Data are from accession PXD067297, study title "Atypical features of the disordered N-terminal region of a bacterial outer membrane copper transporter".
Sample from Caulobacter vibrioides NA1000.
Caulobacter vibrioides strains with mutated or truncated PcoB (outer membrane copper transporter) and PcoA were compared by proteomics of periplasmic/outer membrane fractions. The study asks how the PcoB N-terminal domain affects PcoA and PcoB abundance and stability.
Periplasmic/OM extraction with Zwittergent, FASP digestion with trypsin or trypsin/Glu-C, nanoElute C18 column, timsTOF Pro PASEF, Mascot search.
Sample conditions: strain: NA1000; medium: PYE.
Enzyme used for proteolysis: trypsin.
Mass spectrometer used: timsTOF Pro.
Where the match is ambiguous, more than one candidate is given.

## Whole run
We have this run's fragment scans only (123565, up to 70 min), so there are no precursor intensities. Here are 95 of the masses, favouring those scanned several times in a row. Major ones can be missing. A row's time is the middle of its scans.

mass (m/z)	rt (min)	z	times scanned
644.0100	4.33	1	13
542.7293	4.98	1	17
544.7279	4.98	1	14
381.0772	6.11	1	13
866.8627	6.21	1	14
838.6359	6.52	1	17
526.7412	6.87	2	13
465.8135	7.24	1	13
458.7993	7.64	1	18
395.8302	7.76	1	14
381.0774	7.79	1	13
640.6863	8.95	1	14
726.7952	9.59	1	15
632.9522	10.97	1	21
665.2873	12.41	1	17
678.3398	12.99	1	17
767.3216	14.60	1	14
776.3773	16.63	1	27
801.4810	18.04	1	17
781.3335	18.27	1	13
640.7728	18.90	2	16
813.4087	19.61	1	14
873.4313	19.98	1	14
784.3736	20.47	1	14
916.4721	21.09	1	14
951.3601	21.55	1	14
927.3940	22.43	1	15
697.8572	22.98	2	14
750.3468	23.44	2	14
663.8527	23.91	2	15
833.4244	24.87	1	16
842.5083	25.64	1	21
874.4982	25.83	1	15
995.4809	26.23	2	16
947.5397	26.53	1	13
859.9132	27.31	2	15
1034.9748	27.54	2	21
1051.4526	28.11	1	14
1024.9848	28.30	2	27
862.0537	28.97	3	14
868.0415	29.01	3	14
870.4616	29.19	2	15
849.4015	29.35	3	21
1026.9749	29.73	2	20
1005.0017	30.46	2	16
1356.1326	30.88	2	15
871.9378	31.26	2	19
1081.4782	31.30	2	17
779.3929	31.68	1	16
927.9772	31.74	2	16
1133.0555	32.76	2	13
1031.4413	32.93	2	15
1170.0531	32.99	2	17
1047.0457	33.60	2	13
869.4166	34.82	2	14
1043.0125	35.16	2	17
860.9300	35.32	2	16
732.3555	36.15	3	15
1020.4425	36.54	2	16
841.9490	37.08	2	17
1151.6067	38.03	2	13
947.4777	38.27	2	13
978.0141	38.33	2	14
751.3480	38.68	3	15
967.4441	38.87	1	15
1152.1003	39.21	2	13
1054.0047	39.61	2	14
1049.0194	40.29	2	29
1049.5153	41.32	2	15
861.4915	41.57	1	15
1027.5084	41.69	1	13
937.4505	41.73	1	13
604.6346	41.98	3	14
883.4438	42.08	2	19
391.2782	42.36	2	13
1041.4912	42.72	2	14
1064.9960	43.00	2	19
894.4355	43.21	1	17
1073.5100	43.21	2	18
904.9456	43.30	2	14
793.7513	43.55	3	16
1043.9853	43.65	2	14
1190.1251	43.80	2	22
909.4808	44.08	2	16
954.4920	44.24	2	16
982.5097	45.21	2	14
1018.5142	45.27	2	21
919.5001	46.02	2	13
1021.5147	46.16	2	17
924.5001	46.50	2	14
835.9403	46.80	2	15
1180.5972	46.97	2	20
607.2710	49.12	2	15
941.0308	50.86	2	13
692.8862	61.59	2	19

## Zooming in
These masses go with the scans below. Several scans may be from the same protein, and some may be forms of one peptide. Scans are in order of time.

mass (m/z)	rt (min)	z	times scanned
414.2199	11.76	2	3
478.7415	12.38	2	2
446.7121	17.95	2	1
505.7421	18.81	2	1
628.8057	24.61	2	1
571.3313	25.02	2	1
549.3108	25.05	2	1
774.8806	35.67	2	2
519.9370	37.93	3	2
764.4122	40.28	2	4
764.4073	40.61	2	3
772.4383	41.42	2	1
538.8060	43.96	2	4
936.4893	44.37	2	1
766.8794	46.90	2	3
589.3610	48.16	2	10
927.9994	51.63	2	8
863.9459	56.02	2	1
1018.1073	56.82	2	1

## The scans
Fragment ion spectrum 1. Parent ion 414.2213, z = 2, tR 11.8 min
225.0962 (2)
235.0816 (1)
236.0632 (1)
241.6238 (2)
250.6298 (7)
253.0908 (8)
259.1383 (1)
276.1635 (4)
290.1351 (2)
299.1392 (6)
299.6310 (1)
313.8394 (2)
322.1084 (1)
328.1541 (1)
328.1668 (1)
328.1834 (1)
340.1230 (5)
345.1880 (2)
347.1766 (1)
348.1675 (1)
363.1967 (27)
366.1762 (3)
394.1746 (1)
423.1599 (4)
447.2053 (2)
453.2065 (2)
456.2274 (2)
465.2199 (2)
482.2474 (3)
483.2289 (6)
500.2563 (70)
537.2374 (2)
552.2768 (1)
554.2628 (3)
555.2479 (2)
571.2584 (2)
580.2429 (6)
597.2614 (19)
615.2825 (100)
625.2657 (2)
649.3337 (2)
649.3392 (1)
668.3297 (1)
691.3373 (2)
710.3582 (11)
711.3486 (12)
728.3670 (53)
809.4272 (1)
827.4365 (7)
Labelled peaks:
  276.1635 y2 +TR
  363.1967 y3 +S
  500.2563 y4 +H
  250.6298 y4^2
  615.2825 y5 +D
  728.3670 y6 +L
  328.1834 b3 +VLD
  552.2768 b5 +HS
  259.1383 y2-NH3
  345.1880 y3-H2O
  482.2474 y4-H2O
  483.2289 y4-NH3
  241.6238 y4-H2O^2
  299.1392 y5-H2O^2
  299.6310 y5-NH3^2
  710.3582 y6-H2O
  711.3486 y6-NH3
  827.4365 prec
  225.0962 int. HS
  253.0908 int. DH
  340.1230 int. DHS
  366.1762 int. LDH
  453.2065 int. LDHS
Top hit: VLDHSTR (secure)

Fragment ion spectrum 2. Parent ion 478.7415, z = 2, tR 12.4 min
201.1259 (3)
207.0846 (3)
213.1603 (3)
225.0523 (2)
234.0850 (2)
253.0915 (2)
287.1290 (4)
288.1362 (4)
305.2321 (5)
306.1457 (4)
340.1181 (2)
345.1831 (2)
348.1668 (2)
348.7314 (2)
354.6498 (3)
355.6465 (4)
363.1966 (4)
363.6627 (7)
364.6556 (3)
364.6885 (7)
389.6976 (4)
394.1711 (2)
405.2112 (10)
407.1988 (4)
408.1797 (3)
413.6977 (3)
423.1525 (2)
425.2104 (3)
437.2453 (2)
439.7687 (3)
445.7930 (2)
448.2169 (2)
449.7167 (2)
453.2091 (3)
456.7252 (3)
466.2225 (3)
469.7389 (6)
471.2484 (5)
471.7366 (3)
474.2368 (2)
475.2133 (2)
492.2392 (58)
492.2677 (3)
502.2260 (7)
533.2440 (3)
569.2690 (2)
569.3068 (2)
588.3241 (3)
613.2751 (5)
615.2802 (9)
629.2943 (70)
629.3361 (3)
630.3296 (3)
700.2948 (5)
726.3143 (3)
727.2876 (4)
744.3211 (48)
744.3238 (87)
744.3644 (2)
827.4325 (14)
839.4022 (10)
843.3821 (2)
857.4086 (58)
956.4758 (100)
Against scan 1, the neutral mass is about 129.04 Da heavier. Moved by the same mass: scan 1's y2 to 405.2112 (y3 here), y3 to 492.2392 (y4 here), y4 to 629.2943 (y5 here), y5 to 744.3238 (y6 here), y6 to 857.4086 (y7 here).
Labelled peaks:
  405.2112 y3 +TRE
  492.2392 y4 +S
  629.2943 y5 +H
  744.3238 y6 +D
  857.4086 y7 +L
  213.1603 b2 +VL
  474.2368 y4-H2O
  475.2133 y4-NH3
  306.1457 y5-H2O^2
  726.3143 y6-H2O
  727.2876 y6-NH3
  363.6627 y6-H2O^2
  839.4022 y7-H2O
  469.7389 prec-H2O^2
  956.4758 prec
  253.0915 int. DH
  453.2091 int. LDHS
Top hit: VLDHSTRE (secure)

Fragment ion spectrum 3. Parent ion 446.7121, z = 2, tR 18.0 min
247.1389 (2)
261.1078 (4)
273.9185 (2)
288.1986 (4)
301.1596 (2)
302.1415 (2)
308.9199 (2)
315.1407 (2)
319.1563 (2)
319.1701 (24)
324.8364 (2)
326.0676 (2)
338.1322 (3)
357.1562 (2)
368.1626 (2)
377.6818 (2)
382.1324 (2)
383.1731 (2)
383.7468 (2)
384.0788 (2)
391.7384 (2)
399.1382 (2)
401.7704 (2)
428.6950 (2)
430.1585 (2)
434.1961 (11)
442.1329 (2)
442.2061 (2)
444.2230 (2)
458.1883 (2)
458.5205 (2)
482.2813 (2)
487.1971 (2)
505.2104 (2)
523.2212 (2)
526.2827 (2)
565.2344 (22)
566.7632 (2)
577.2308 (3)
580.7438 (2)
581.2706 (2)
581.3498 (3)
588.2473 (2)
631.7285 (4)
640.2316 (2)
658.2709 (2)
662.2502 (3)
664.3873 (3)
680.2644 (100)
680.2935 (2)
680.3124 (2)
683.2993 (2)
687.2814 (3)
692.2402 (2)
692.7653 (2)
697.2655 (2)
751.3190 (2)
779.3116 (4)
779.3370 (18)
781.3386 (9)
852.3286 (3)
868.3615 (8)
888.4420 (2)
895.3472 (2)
Labelled peaks:
  319.1701 y3 +GSR
  434.1961 y4 +D
  565.2344 y5 +M
  680.2644 y6 +D
  779.3370 y7 +V
  301.1596 y3-H2O
  302.1415 y3-NH3
  662.2502 y6-H2O
Top hit: IVDMDGSR (secure)

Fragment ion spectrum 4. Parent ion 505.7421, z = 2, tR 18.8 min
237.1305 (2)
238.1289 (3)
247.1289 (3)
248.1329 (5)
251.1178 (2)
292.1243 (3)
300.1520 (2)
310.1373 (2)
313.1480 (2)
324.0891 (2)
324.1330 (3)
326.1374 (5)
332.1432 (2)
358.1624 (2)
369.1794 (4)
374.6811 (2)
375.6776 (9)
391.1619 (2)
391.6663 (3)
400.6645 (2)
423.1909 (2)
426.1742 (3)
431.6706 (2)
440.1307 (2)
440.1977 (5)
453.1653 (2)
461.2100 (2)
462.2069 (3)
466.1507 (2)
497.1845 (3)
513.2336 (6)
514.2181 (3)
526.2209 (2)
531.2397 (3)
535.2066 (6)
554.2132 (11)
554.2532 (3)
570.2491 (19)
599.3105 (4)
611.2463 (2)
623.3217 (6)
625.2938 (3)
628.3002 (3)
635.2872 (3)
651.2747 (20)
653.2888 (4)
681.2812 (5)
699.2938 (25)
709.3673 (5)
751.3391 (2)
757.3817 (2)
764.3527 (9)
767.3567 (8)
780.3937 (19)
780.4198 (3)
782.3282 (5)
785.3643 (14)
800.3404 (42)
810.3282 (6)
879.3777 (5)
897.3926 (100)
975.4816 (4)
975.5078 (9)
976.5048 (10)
Labelled peaks:
  247.1289 y2 +VE
  513.2336 y4 +EH
  570.2491 y5 +G
  699.2938 y6 +E
  800.3404 y7 +T
  897.3926 y8 +P
  764.3527 b7
  681.2812 y6-H2O
  782.3282 y7-H2O
  391.6663 y7-H2O^2
  879.3777 y8-H2O
  440.1977 y8-H2O^2
  651.2747 int. PTEGEH
Top hit: LPTEGEHVE (secure)

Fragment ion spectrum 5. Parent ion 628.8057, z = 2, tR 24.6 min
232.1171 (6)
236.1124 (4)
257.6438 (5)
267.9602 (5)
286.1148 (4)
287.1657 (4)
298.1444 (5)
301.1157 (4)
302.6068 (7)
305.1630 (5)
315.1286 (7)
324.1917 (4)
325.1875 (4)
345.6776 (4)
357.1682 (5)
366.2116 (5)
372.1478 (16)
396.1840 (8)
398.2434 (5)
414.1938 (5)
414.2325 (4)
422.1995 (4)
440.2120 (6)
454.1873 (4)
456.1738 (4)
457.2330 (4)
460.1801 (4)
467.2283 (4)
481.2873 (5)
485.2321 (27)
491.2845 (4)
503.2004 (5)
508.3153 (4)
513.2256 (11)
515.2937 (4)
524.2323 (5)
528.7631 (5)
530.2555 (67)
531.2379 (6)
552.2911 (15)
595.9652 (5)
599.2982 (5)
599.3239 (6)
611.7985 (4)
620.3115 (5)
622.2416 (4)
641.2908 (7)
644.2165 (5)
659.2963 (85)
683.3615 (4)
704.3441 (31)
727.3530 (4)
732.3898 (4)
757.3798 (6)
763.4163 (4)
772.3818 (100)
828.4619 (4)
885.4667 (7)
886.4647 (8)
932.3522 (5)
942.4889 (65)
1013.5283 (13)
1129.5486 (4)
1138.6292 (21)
Labelled peaks:
  530.2555 y4
  659.2963 y5 +E
  772.3818 y6 +I
  885.4667 y7 +L
  942.4889 y8 +G
  1013.5283 y9 +A
  315.1286 b4
  372.1478 b5 +G
  485.2321 b6 +L
  727.3530 b8 +IE
  513.2256 y4-NH3
  641.2908 y5-H2O
  467.2283 b6-H2O
  886.4647 y7 isotope
Top hit: GADAGLIEPEER (secure)

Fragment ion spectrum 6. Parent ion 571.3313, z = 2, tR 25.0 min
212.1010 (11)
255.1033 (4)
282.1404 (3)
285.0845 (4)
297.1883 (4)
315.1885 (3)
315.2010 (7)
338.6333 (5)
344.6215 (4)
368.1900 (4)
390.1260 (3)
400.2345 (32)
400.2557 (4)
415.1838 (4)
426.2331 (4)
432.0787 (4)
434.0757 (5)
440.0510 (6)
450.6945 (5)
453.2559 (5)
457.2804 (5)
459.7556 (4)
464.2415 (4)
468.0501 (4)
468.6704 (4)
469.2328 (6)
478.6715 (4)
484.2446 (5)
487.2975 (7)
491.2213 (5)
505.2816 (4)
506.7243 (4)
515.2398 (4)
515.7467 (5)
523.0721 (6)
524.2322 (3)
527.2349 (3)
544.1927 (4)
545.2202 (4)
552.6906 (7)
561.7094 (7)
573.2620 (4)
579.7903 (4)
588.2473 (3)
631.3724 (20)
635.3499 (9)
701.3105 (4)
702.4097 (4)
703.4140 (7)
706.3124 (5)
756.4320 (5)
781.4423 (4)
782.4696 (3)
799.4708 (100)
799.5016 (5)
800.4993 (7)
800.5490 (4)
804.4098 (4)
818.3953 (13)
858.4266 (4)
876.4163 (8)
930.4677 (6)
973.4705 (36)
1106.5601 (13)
Labelled peaks:
  631.3724 y7
  702.4097 y8 +A
  799.4708 y9 +P
  400.2345 y9^2
  400.2557 y4-H2O
  781.4423 y9-H2O
  212.1010 b3-H2O
Top hit: ASALPAGGVATVK (uncertain)

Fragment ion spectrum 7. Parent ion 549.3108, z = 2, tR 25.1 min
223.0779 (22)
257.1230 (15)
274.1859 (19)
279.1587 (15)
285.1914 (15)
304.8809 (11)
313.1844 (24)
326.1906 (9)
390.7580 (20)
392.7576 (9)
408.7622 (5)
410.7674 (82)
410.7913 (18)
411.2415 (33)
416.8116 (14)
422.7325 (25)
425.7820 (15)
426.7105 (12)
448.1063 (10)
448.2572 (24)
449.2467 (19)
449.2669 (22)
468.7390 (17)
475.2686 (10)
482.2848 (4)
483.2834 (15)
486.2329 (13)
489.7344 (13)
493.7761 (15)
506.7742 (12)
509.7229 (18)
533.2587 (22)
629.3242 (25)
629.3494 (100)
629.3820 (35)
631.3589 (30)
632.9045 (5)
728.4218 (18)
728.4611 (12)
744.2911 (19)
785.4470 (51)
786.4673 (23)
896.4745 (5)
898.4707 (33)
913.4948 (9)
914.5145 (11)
Labelled peaks:
  274.1859 y2 +VR
  411.2415 y3 +H
  482.2848 y4 +A
  629.3494 y5 +F
  728.4218 y6 +V
  785.4470 y7 +G
  913.4948 y8 +Q
  313.1844 b3 +LAQ
  896.4745 y8-NH3
  285.1914 a3
  257.1230 int. AQG
Top hit: LAQGVFAHVR (secure)

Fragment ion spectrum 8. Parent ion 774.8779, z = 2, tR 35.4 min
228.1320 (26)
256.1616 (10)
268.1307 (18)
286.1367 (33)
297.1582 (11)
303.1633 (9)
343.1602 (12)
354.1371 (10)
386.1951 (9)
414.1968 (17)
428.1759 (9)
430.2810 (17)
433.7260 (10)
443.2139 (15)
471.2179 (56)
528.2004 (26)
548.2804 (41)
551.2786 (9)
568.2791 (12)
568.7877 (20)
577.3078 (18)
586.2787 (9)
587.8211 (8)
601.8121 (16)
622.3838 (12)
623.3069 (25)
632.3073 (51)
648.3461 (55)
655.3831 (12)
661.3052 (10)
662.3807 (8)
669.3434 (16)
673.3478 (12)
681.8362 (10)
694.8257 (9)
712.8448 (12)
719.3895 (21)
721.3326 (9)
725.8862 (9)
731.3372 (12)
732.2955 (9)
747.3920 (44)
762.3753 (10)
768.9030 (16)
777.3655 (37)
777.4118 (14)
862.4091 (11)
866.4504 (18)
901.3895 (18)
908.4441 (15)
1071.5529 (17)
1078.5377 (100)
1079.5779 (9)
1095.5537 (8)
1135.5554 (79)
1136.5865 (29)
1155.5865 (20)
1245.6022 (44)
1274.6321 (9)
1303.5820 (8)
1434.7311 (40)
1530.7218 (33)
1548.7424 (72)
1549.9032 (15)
Labelled peaks:
  430.2810 y4
  577.3078 y5 +M[Oxidation]
  648.3461 y6 +A
  719.3895 y7 +A
  866.4504 y8 +F
  433.7260 y8^2
  1078.5377 y10 +PD
  1135.5554 y11 +G
  632.3073 y12^2 +Q
  681.8362 y13^2 +V
  286.1367 b3 +ADV
  414.1968 b4 +Q
  471.2179 b5 +G
  568.2791 b6 +P
  901.3895 b9 +DFA
  1303.5820 b13
  655.3831 y7-CH4SO
  1071.5529 y11-CH4SO
  1245.6022 y12-H2O
  623.3069 y12-H2O^2
  268.1307 b3-H2O
  1548.7424 prec
  228.1320 int. VQ
  256.1616 int. LAA
  343.1602 int. DVQ
Top hit: ADVQGPDFAAM[Oxidation]LAAR (secure)

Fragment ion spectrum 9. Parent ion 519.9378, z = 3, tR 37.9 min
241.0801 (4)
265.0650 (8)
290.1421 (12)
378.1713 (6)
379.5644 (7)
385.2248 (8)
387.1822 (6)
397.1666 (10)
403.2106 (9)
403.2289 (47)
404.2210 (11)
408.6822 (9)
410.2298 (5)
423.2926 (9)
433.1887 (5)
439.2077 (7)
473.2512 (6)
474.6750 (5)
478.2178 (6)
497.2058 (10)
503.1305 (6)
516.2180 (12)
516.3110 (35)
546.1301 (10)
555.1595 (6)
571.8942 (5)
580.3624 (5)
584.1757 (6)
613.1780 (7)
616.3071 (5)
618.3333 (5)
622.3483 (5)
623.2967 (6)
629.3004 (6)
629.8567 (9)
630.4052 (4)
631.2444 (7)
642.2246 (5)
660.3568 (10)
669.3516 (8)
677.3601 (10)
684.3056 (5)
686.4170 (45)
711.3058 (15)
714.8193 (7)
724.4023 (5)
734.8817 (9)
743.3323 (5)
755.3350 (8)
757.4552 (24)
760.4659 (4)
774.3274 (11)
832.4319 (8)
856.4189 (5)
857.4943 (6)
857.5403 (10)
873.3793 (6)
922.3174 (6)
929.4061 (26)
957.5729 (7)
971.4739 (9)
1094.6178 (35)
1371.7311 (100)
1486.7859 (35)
Labelled peaks:
  290.1421 y2 +DR
  403.2289 y3 +L
  516.3110 y4 +I
  686.4170 y6 +GL
  757.4552 y7 +A
  957.5729 y9 +TV
  1094.6178 y10 +H
  1371.7311 y13 +GGY
  929.4061 b10
  677.3601 y13-H2O^2
  734.8817 y14-H2O^2
Top hit: ADGGYHTVAGLILDR (secure)

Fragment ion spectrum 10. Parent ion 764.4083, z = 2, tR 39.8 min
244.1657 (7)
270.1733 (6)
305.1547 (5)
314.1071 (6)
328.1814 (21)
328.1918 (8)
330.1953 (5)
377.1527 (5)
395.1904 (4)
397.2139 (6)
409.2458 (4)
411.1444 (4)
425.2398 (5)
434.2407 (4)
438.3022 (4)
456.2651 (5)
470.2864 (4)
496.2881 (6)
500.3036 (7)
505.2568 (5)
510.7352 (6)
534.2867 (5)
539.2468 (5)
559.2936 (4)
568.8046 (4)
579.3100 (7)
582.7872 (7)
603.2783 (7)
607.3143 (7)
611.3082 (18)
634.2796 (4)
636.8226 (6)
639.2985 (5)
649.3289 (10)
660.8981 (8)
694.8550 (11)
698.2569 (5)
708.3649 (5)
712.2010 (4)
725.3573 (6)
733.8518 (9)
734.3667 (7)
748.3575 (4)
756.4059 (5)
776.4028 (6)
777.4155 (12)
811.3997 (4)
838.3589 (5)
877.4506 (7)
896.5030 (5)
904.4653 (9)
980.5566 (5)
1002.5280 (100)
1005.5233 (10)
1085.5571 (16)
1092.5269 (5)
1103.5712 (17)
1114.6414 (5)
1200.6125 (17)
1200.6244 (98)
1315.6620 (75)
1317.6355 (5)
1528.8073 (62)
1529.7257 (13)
Labelled peaks:
  777.4155 y7
  1002.5280 y9 +PQ
  1103.5712 y10 +T
  1200.6244 y11 +P
  1315.6620 y12 +D
  328.1918 b3 +IVD
  425.2398 b4 +P
  559.2936 y5-H2O
  1085.5571 y10-H2O
  649.3289 y12-H2O^2
  734.3667 b7-NH3
Top hit: IVDPTPQTVDALMK (probable)

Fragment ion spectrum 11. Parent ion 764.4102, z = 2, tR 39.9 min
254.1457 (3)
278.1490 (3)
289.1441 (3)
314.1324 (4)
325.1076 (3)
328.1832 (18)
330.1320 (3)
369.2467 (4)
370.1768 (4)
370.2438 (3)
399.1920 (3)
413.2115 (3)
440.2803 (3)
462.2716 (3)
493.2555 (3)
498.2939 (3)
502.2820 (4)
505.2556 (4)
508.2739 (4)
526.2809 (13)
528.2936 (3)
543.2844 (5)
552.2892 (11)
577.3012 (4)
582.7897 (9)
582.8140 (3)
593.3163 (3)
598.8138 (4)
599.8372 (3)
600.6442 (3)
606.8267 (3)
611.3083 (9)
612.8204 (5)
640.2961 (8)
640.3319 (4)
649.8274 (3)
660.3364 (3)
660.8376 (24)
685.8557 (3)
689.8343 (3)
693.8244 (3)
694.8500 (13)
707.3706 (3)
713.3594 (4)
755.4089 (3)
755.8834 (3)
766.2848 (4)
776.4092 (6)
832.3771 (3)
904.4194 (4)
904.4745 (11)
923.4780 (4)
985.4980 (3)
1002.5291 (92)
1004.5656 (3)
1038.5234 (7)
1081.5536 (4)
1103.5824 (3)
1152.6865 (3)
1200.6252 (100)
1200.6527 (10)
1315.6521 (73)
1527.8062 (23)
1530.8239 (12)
The same precursor as scan 10 and at about the same time. The peaks in common include that scan's b3, y9, y10, y11 and y12.
Labelled peaks:
  278.1490 y2 +MK
  462.2716 y4 +AL
  577.3012 y5 +D
  1002.5291 y9
  1103.5824 y10 +T
  552.2892 y10^2
  1200.6252 y11 +P
  1315.6521 y12 +D
  328.1832 b3 +IVD
  526.2809 b5 +PT
  985.4980 y9-NH3
  493.2555 y9-NH3^2
  543.2844 y10-H2O^2
  649.8274 y12-NH3^2
  508.2739 b5-H2O
  498.2939 a5
  755.4089 prec-H2O^2
  755.8834 prec-NH3^2
  1527.8062 prec
  314.1324 int. DPT
Top hit: IVDPTPQTVDALMK (secure)

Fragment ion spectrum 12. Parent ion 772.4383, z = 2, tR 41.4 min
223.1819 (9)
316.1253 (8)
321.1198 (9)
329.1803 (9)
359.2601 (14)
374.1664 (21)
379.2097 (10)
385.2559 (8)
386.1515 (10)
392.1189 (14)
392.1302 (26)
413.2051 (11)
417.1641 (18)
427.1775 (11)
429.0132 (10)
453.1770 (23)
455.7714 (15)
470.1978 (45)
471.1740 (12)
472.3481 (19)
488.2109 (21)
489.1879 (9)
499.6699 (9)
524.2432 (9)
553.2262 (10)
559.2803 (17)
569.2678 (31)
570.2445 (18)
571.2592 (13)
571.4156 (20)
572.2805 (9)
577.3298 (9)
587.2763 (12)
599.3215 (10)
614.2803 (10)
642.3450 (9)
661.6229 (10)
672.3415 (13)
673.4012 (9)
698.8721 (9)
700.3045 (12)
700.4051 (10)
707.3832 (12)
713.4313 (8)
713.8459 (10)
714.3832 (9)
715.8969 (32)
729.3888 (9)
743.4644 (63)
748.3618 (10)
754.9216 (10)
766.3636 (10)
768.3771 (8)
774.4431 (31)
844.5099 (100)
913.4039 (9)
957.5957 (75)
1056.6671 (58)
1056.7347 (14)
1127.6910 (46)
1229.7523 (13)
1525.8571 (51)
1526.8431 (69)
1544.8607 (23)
Labelled peaks:
  359.2601 y3 +LVK
  472.3481 y4 +I
  571.4156 y5 +V
  743.4644 y7 +GD
  844.5099 y8 +T
  957.5957 y9 +L
  1056.6671 y10 +V
  1127.6910 y11 +A
  316.1253 b3 +SNN
  488.2109 b5 +TA
  587.2763 b6 +V
  470.1978 b5-H2O
  569.2678 b6-H2O
  570.2445 b6-NH3
  559.2803 a6
Top hit: SNNTAVLTGDVILVK (secure)

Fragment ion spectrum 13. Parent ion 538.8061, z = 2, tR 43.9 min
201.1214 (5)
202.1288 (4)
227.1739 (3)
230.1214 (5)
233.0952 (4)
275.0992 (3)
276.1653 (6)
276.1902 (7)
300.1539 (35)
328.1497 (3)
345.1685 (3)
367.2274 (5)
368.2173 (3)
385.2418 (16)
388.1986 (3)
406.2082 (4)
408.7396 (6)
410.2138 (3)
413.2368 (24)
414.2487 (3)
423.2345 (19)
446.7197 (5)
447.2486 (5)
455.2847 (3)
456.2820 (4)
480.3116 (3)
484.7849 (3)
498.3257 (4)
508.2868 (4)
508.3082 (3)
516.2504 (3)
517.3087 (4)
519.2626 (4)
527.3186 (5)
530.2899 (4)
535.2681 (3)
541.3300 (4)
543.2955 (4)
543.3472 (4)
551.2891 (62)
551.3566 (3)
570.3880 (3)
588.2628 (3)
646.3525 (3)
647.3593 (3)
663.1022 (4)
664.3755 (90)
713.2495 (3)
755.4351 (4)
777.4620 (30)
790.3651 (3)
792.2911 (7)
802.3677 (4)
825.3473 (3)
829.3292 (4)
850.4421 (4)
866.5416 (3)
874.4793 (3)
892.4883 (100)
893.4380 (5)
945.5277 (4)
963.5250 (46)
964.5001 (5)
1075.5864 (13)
Labelled peaks:
  276.1653 y2 +TR
  423.2345 y3 +F
  551.2891 y4 +Q
  664.3755 y5 +L
  777.4620 y6 +L
  892.4883 y7 +D
  963.5250 y8 +A
  300.1539 b3 +LAD
  413.2368 b4 +L
  406.2082 y3-NH3
  647.3593 y5-NH3
  874.4793 y7-H2O
  508.3082 b5-H2O
  385.2418 a4
  530.2899 prec-NH3^2
  227.1739 int. LL
Top hit: LADLLQFTR (secure)

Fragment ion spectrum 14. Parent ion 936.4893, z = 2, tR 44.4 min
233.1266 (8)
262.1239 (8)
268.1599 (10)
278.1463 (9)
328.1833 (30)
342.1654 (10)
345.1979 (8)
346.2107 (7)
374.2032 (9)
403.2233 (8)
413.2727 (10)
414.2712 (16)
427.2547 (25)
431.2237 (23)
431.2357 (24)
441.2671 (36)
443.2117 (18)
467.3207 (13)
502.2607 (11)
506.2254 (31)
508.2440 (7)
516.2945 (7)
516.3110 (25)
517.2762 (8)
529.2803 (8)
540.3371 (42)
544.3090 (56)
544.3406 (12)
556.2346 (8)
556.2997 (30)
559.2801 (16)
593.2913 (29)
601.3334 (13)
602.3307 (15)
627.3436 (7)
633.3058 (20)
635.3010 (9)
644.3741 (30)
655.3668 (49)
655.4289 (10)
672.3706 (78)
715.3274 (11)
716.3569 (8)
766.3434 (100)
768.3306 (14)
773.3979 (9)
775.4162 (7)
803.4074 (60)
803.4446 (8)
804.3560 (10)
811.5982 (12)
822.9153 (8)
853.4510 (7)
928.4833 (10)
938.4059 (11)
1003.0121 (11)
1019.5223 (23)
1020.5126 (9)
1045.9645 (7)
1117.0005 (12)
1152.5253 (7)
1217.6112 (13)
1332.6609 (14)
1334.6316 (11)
Labelled peaks: none
Top hit: no confident match

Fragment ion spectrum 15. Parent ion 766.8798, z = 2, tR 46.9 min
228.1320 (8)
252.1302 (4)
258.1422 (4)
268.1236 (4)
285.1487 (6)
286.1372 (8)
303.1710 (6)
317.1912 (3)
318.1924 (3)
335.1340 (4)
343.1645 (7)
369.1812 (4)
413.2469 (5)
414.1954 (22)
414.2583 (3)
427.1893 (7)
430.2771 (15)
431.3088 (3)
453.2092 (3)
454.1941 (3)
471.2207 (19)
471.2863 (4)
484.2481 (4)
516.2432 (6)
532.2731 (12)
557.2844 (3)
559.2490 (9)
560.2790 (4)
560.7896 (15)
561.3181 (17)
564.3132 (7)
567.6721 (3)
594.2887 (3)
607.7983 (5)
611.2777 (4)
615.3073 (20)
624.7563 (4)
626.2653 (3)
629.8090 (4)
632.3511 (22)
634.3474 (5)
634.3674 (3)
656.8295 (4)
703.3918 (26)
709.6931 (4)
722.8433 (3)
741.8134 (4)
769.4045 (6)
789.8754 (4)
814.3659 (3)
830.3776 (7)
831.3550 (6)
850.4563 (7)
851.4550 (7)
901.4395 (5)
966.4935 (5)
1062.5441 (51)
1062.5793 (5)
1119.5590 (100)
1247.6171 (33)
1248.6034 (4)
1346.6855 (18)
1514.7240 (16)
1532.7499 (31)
Against scan 8, this peptide measures about 16.00 Da lighter. The peaks in common include that scan's b3, b4, b5 and y4. Shifted by that mass: that scan's y5 to 561.3181, y6 to 632.3511, y7 to 703.3918, y8 to 850.4563, y10 to 1062.5441.
Labelled peaks:
  317.1912 y3 +AAR
  430.2771 y4 +L
  561.3181 y5 +M
  632.3511 y6 +A
  703.3918 y7 +A
  850.4563 y8 +F
  1062.5441 y10 +PD
  1119.5590 y11 +G
  560.2790 y11^2
  1247.6171 y12 +Q
  1346.6855 y13 +V
  286.1372 b3 +ADV
  414.1954 b4 +Q
  471.2207 b5 +G
  830.3776 b8 +PDF
  413.2469 y4-NH3
  615.3073 y12-H2O^2
  722.8433 y14-NH3^2
  453.2092 b5-H2O
  454.1941 b5-NH3
  258.1422 a3
  1532.7499 prec
  228.1320 int. VQ
  851.4550 y8 isotope
Top hit: ADVQGPDFAAMLAAR (secure)

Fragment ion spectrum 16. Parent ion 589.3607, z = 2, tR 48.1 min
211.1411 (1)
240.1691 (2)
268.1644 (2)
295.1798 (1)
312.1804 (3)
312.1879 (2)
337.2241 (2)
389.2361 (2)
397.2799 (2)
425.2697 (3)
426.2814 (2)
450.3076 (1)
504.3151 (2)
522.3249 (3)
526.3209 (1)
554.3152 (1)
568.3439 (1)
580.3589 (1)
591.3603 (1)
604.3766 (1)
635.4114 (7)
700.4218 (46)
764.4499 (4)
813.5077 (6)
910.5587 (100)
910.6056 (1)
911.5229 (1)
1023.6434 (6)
Labelled peaks:
  389.2361 y3 +IEK
  700.4218 y6 +PTL
  813.5077 y7 +L
  910.5587 y8 +P
  1023.6434 y9 +I
  268.1644 b3 +GPI
  240.1691 a3
  580.3589 prec-H2O^2
  522.3249 int. PLPTL
  554.3152 int. PTLIE
  635.4114 int. PLPTLI
Top hit: GPIPLPTLIEK (secure)

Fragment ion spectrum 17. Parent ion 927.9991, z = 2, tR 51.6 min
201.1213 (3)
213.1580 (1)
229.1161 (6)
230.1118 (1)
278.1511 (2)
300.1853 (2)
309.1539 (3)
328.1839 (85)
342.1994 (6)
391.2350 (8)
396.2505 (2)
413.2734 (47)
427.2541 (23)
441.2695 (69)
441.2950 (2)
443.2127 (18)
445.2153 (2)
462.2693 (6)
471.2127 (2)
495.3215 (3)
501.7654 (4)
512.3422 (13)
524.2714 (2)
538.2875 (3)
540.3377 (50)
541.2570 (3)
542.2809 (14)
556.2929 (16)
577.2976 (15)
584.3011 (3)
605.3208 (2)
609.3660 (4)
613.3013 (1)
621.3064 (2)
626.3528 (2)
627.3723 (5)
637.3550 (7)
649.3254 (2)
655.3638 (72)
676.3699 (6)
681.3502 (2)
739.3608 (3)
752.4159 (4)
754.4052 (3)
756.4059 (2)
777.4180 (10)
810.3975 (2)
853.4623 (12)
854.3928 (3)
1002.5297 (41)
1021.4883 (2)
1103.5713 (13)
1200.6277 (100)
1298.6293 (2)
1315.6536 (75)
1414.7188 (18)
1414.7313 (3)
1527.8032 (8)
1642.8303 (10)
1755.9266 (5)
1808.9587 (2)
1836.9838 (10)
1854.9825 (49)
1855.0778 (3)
Compared with scan 11, the neutral mass is about 327.18 Da heavier. Recurring here: that scan's y2, y4, y5, y9, y10, y11 and y12. Shifted by that mass: that scan's b3 to 655.3638 (b6 here), b5 to 853.4623 (b8 here).
Labelled peaks:
  278.1511 y2 +MK
  391.2350 y3 +L
  462.2693 y4 +A
  577.2976 y5 +D
  676.3699 y6 +V
  777.4180 y7 +T
  1002.5297 y9 +PQ
  501.7654 y9^2
  1103.5713 y10 +T
  1200.6277 y11 +P
  1315.6536 y12 +D
  1414.7188 y13 +V
  1527.8032 y14 +I
  1642.8303 y15 +D
  1755.9266 y16 +L
  213.1580 b2 +VL
  328.1839 b3 +D
  441.2695 b4 +I
  540.3377 b5 +V
  655.3638 b6 +D
  752.4159 b7 +P
  853.4623 b8 +T
  1298.6293 y12-NH3
  649.3254 y12-H2O^2
  637.3550 b6-H2O
  413.2734 a4
  512.3422 a5
  627.3723 a6
  1854.9825 prec
  201.1213 int. TV
  229.1161 int. LD
  230.1118 int. QT
  342.1994 int. LDI
  443.2127 int. DIVD
  541.2570 int. PQTVD
Top hit: VLDIVDPTPQTVDALMK (secure)

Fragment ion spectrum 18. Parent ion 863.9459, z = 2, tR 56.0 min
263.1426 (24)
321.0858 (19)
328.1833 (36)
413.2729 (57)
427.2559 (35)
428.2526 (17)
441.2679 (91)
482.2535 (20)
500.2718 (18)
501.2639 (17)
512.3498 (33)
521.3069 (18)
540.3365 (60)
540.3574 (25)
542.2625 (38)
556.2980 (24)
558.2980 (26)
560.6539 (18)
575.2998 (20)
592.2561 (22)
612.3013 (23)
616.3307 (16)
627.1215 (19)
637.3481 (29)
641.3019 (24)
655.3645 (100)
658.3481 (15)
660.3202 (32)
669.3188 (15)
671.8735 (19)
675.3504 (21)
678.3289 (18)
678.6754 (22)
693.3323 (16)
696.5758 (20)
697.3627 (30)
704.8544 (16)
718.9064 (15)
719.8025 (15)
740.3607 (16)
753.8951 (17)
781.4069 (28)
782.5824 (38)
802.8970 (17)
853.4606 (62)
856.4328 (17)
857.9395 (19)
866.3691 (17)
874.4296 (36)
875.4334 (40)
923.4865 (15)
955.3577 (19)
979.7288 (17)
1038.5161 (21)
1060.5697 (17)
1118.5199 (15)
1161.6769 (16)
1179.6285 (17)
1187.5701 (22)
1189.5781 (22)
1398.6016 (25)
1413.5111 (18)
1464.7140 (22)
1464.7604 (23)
Against scan 17, the neutral mass is about 128.11 Da lighter. Recurring here: scan 17's b3, b4, b5, b6 and b8. Shifted by that mass: scan 17's y9 to 874.4296 (y8 here), y12 to 1187.5701 (y11 here).
Labelled peaks:
  263.1426 y2 +LM
  874.4296 y8
  1187.5701 y11 +DPT
  328.1833 b3 +VLD
  441.2679 b4 +I
  540.3365 b5 +V
  655.3645 b6 +D
  853.4606 b8 +PT
  1179.6285 b11 +PQT
  1464.7604 b14 +VDA
  856.4328 y8-H2O
  637.3481 b6-H2O
  1060.5697 b10-H2O
  413.2729 a4
  875.4334 y8 isotope
Top hit: VLDIVDPTPQTVDALM (probable)

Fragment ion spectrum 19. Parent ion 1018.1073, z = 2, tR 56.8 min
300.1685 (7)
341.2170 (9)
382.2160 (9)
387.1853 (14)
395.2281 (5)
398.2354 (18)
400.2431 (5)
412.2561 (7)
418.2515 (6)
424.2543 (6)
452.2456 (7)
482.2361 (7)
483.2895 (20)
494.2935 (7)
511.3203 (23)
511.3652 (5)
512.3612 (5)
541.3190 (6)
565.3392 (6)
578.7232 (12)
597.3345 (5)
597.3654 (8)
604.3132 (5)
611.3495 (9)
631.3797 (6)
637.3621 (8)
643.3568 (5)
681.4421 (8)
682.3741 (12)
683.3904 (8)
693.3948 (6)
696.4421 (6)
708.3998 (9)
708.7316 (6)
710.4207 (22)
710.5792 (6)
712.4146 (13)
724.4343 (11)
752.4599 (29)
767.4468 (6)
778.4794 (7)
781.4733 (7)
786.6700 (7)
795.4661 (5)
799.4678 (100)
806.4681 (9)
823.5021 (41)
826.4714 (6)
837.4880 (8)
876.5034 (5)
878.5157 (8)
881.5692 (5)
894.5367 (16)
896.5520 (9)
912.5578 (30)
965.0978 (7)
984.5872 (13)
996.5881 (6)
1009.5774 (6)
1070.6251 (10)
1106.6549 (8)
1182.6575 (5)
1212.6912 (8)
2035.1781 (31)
Labelled peaks:
  631.3797 y7
  799.4678 y9 +PA
  912.5578 y10 +L
  1070.6251 y12 +SA
  1212.6912 y14 +AA
  876.5034 y19^2
  398.2354 b4
  511.3203 b5 +I
  710.4207 b7 +AQ
  823.5021 b8 +I
  894.5367 b9 +A
  483.2895 y11-H2O^2
  494.2935 b5-NH3
  565.3392 b6-NH3
  693.3948 b7-NH3
  806.4681 b8-NH3
  1009.5774 prec-NH3^2
  2035.1781 prec
  341.2170 int. LNI
  412.2561 int. LNIA
Top hit: AVLNIAQIAASALPAGGVATVK (probable)

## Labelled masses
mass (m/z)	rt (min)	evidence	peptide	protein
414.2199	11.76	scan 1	VLDHSTR	rpsJ
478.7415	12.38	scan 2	VLDHSTRE	rpsJ
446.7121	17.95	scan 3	IVDMDGSR	Magnesium and cobalt efflux protein corC-like protein (A0A0H3C5Q3)
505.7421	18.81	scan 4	LPTEGEHVE	Magnesium and cobalt efflux protein corC-like protein (A0A0H3C5Q3)
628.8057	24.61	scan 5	GADAGLIEPEER	Magnesium and cobalt efflux protein corC-like protein (A0A0H3C5Q3)
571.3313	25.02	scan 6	ASALPAGGVATVK (uncertain)	chpT, if the peptide is right
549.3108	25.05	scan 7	LAQGVFAHVR	chpT
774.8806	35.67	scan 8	ADVQGPDFAAM[Oxidation]LAAR	chpT
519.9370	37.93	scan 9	ADGGYHTVAGLILDR	Magnesium and cobalt efflux protein corC-like protein (A0A0H3C5Q3)
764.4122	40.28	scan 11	IVDPTPQTVDALMK	rpsJ
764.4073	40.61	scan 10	IVDPTPQTVDALMK	rpsJ
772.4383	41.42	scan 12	SNNTAVLTGDVILVK	OstA-like protein (A0A0H3CDU2)
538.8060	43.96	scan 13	LADLLQFTR	chpT
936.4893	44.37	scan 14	unlabelled	-
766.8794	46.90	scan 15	ADVQGPDFAAMLAAR	chpT
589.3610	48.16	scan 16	GPIPLPTLIEK	rpsJ
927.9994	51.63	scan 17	VLDIVDPTPQTVDALMK	rpsJ
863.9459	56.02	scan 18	VLDIVDPTPQTVDALM	rpsJ
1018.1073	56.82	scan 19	AVLNIAQIAASALPAGGVATVK	chpT

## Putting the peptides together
- Scans 1, 2, 10, 11, 16, 17 and 18: 6 peptides of Small ribosomal subunit protein uS10 (rpsJ, B8H4D3). These scans cover residues 17-24, 38-48 and 73-89 of its 102 residues.
- Scans 3, 4, 5 and 9: 4 peptides of Magnesium and cobalt efflux protein corC-like protein (CCNA_00369, A0A0H3C5Q3). These scans cover residues 190-201, 378-392, 396-404 and 412-419 of its 437 residues.
- Scans 7, 8, 13, 15 and 19: 4 peptides of Histidine phosphotransferase ChpT (chpT, A0A0H3CDR5). These scans cover residues 16-30, 72-80, 100-109 and 128-149 of its 225 residues. Scan 6 may belong here too.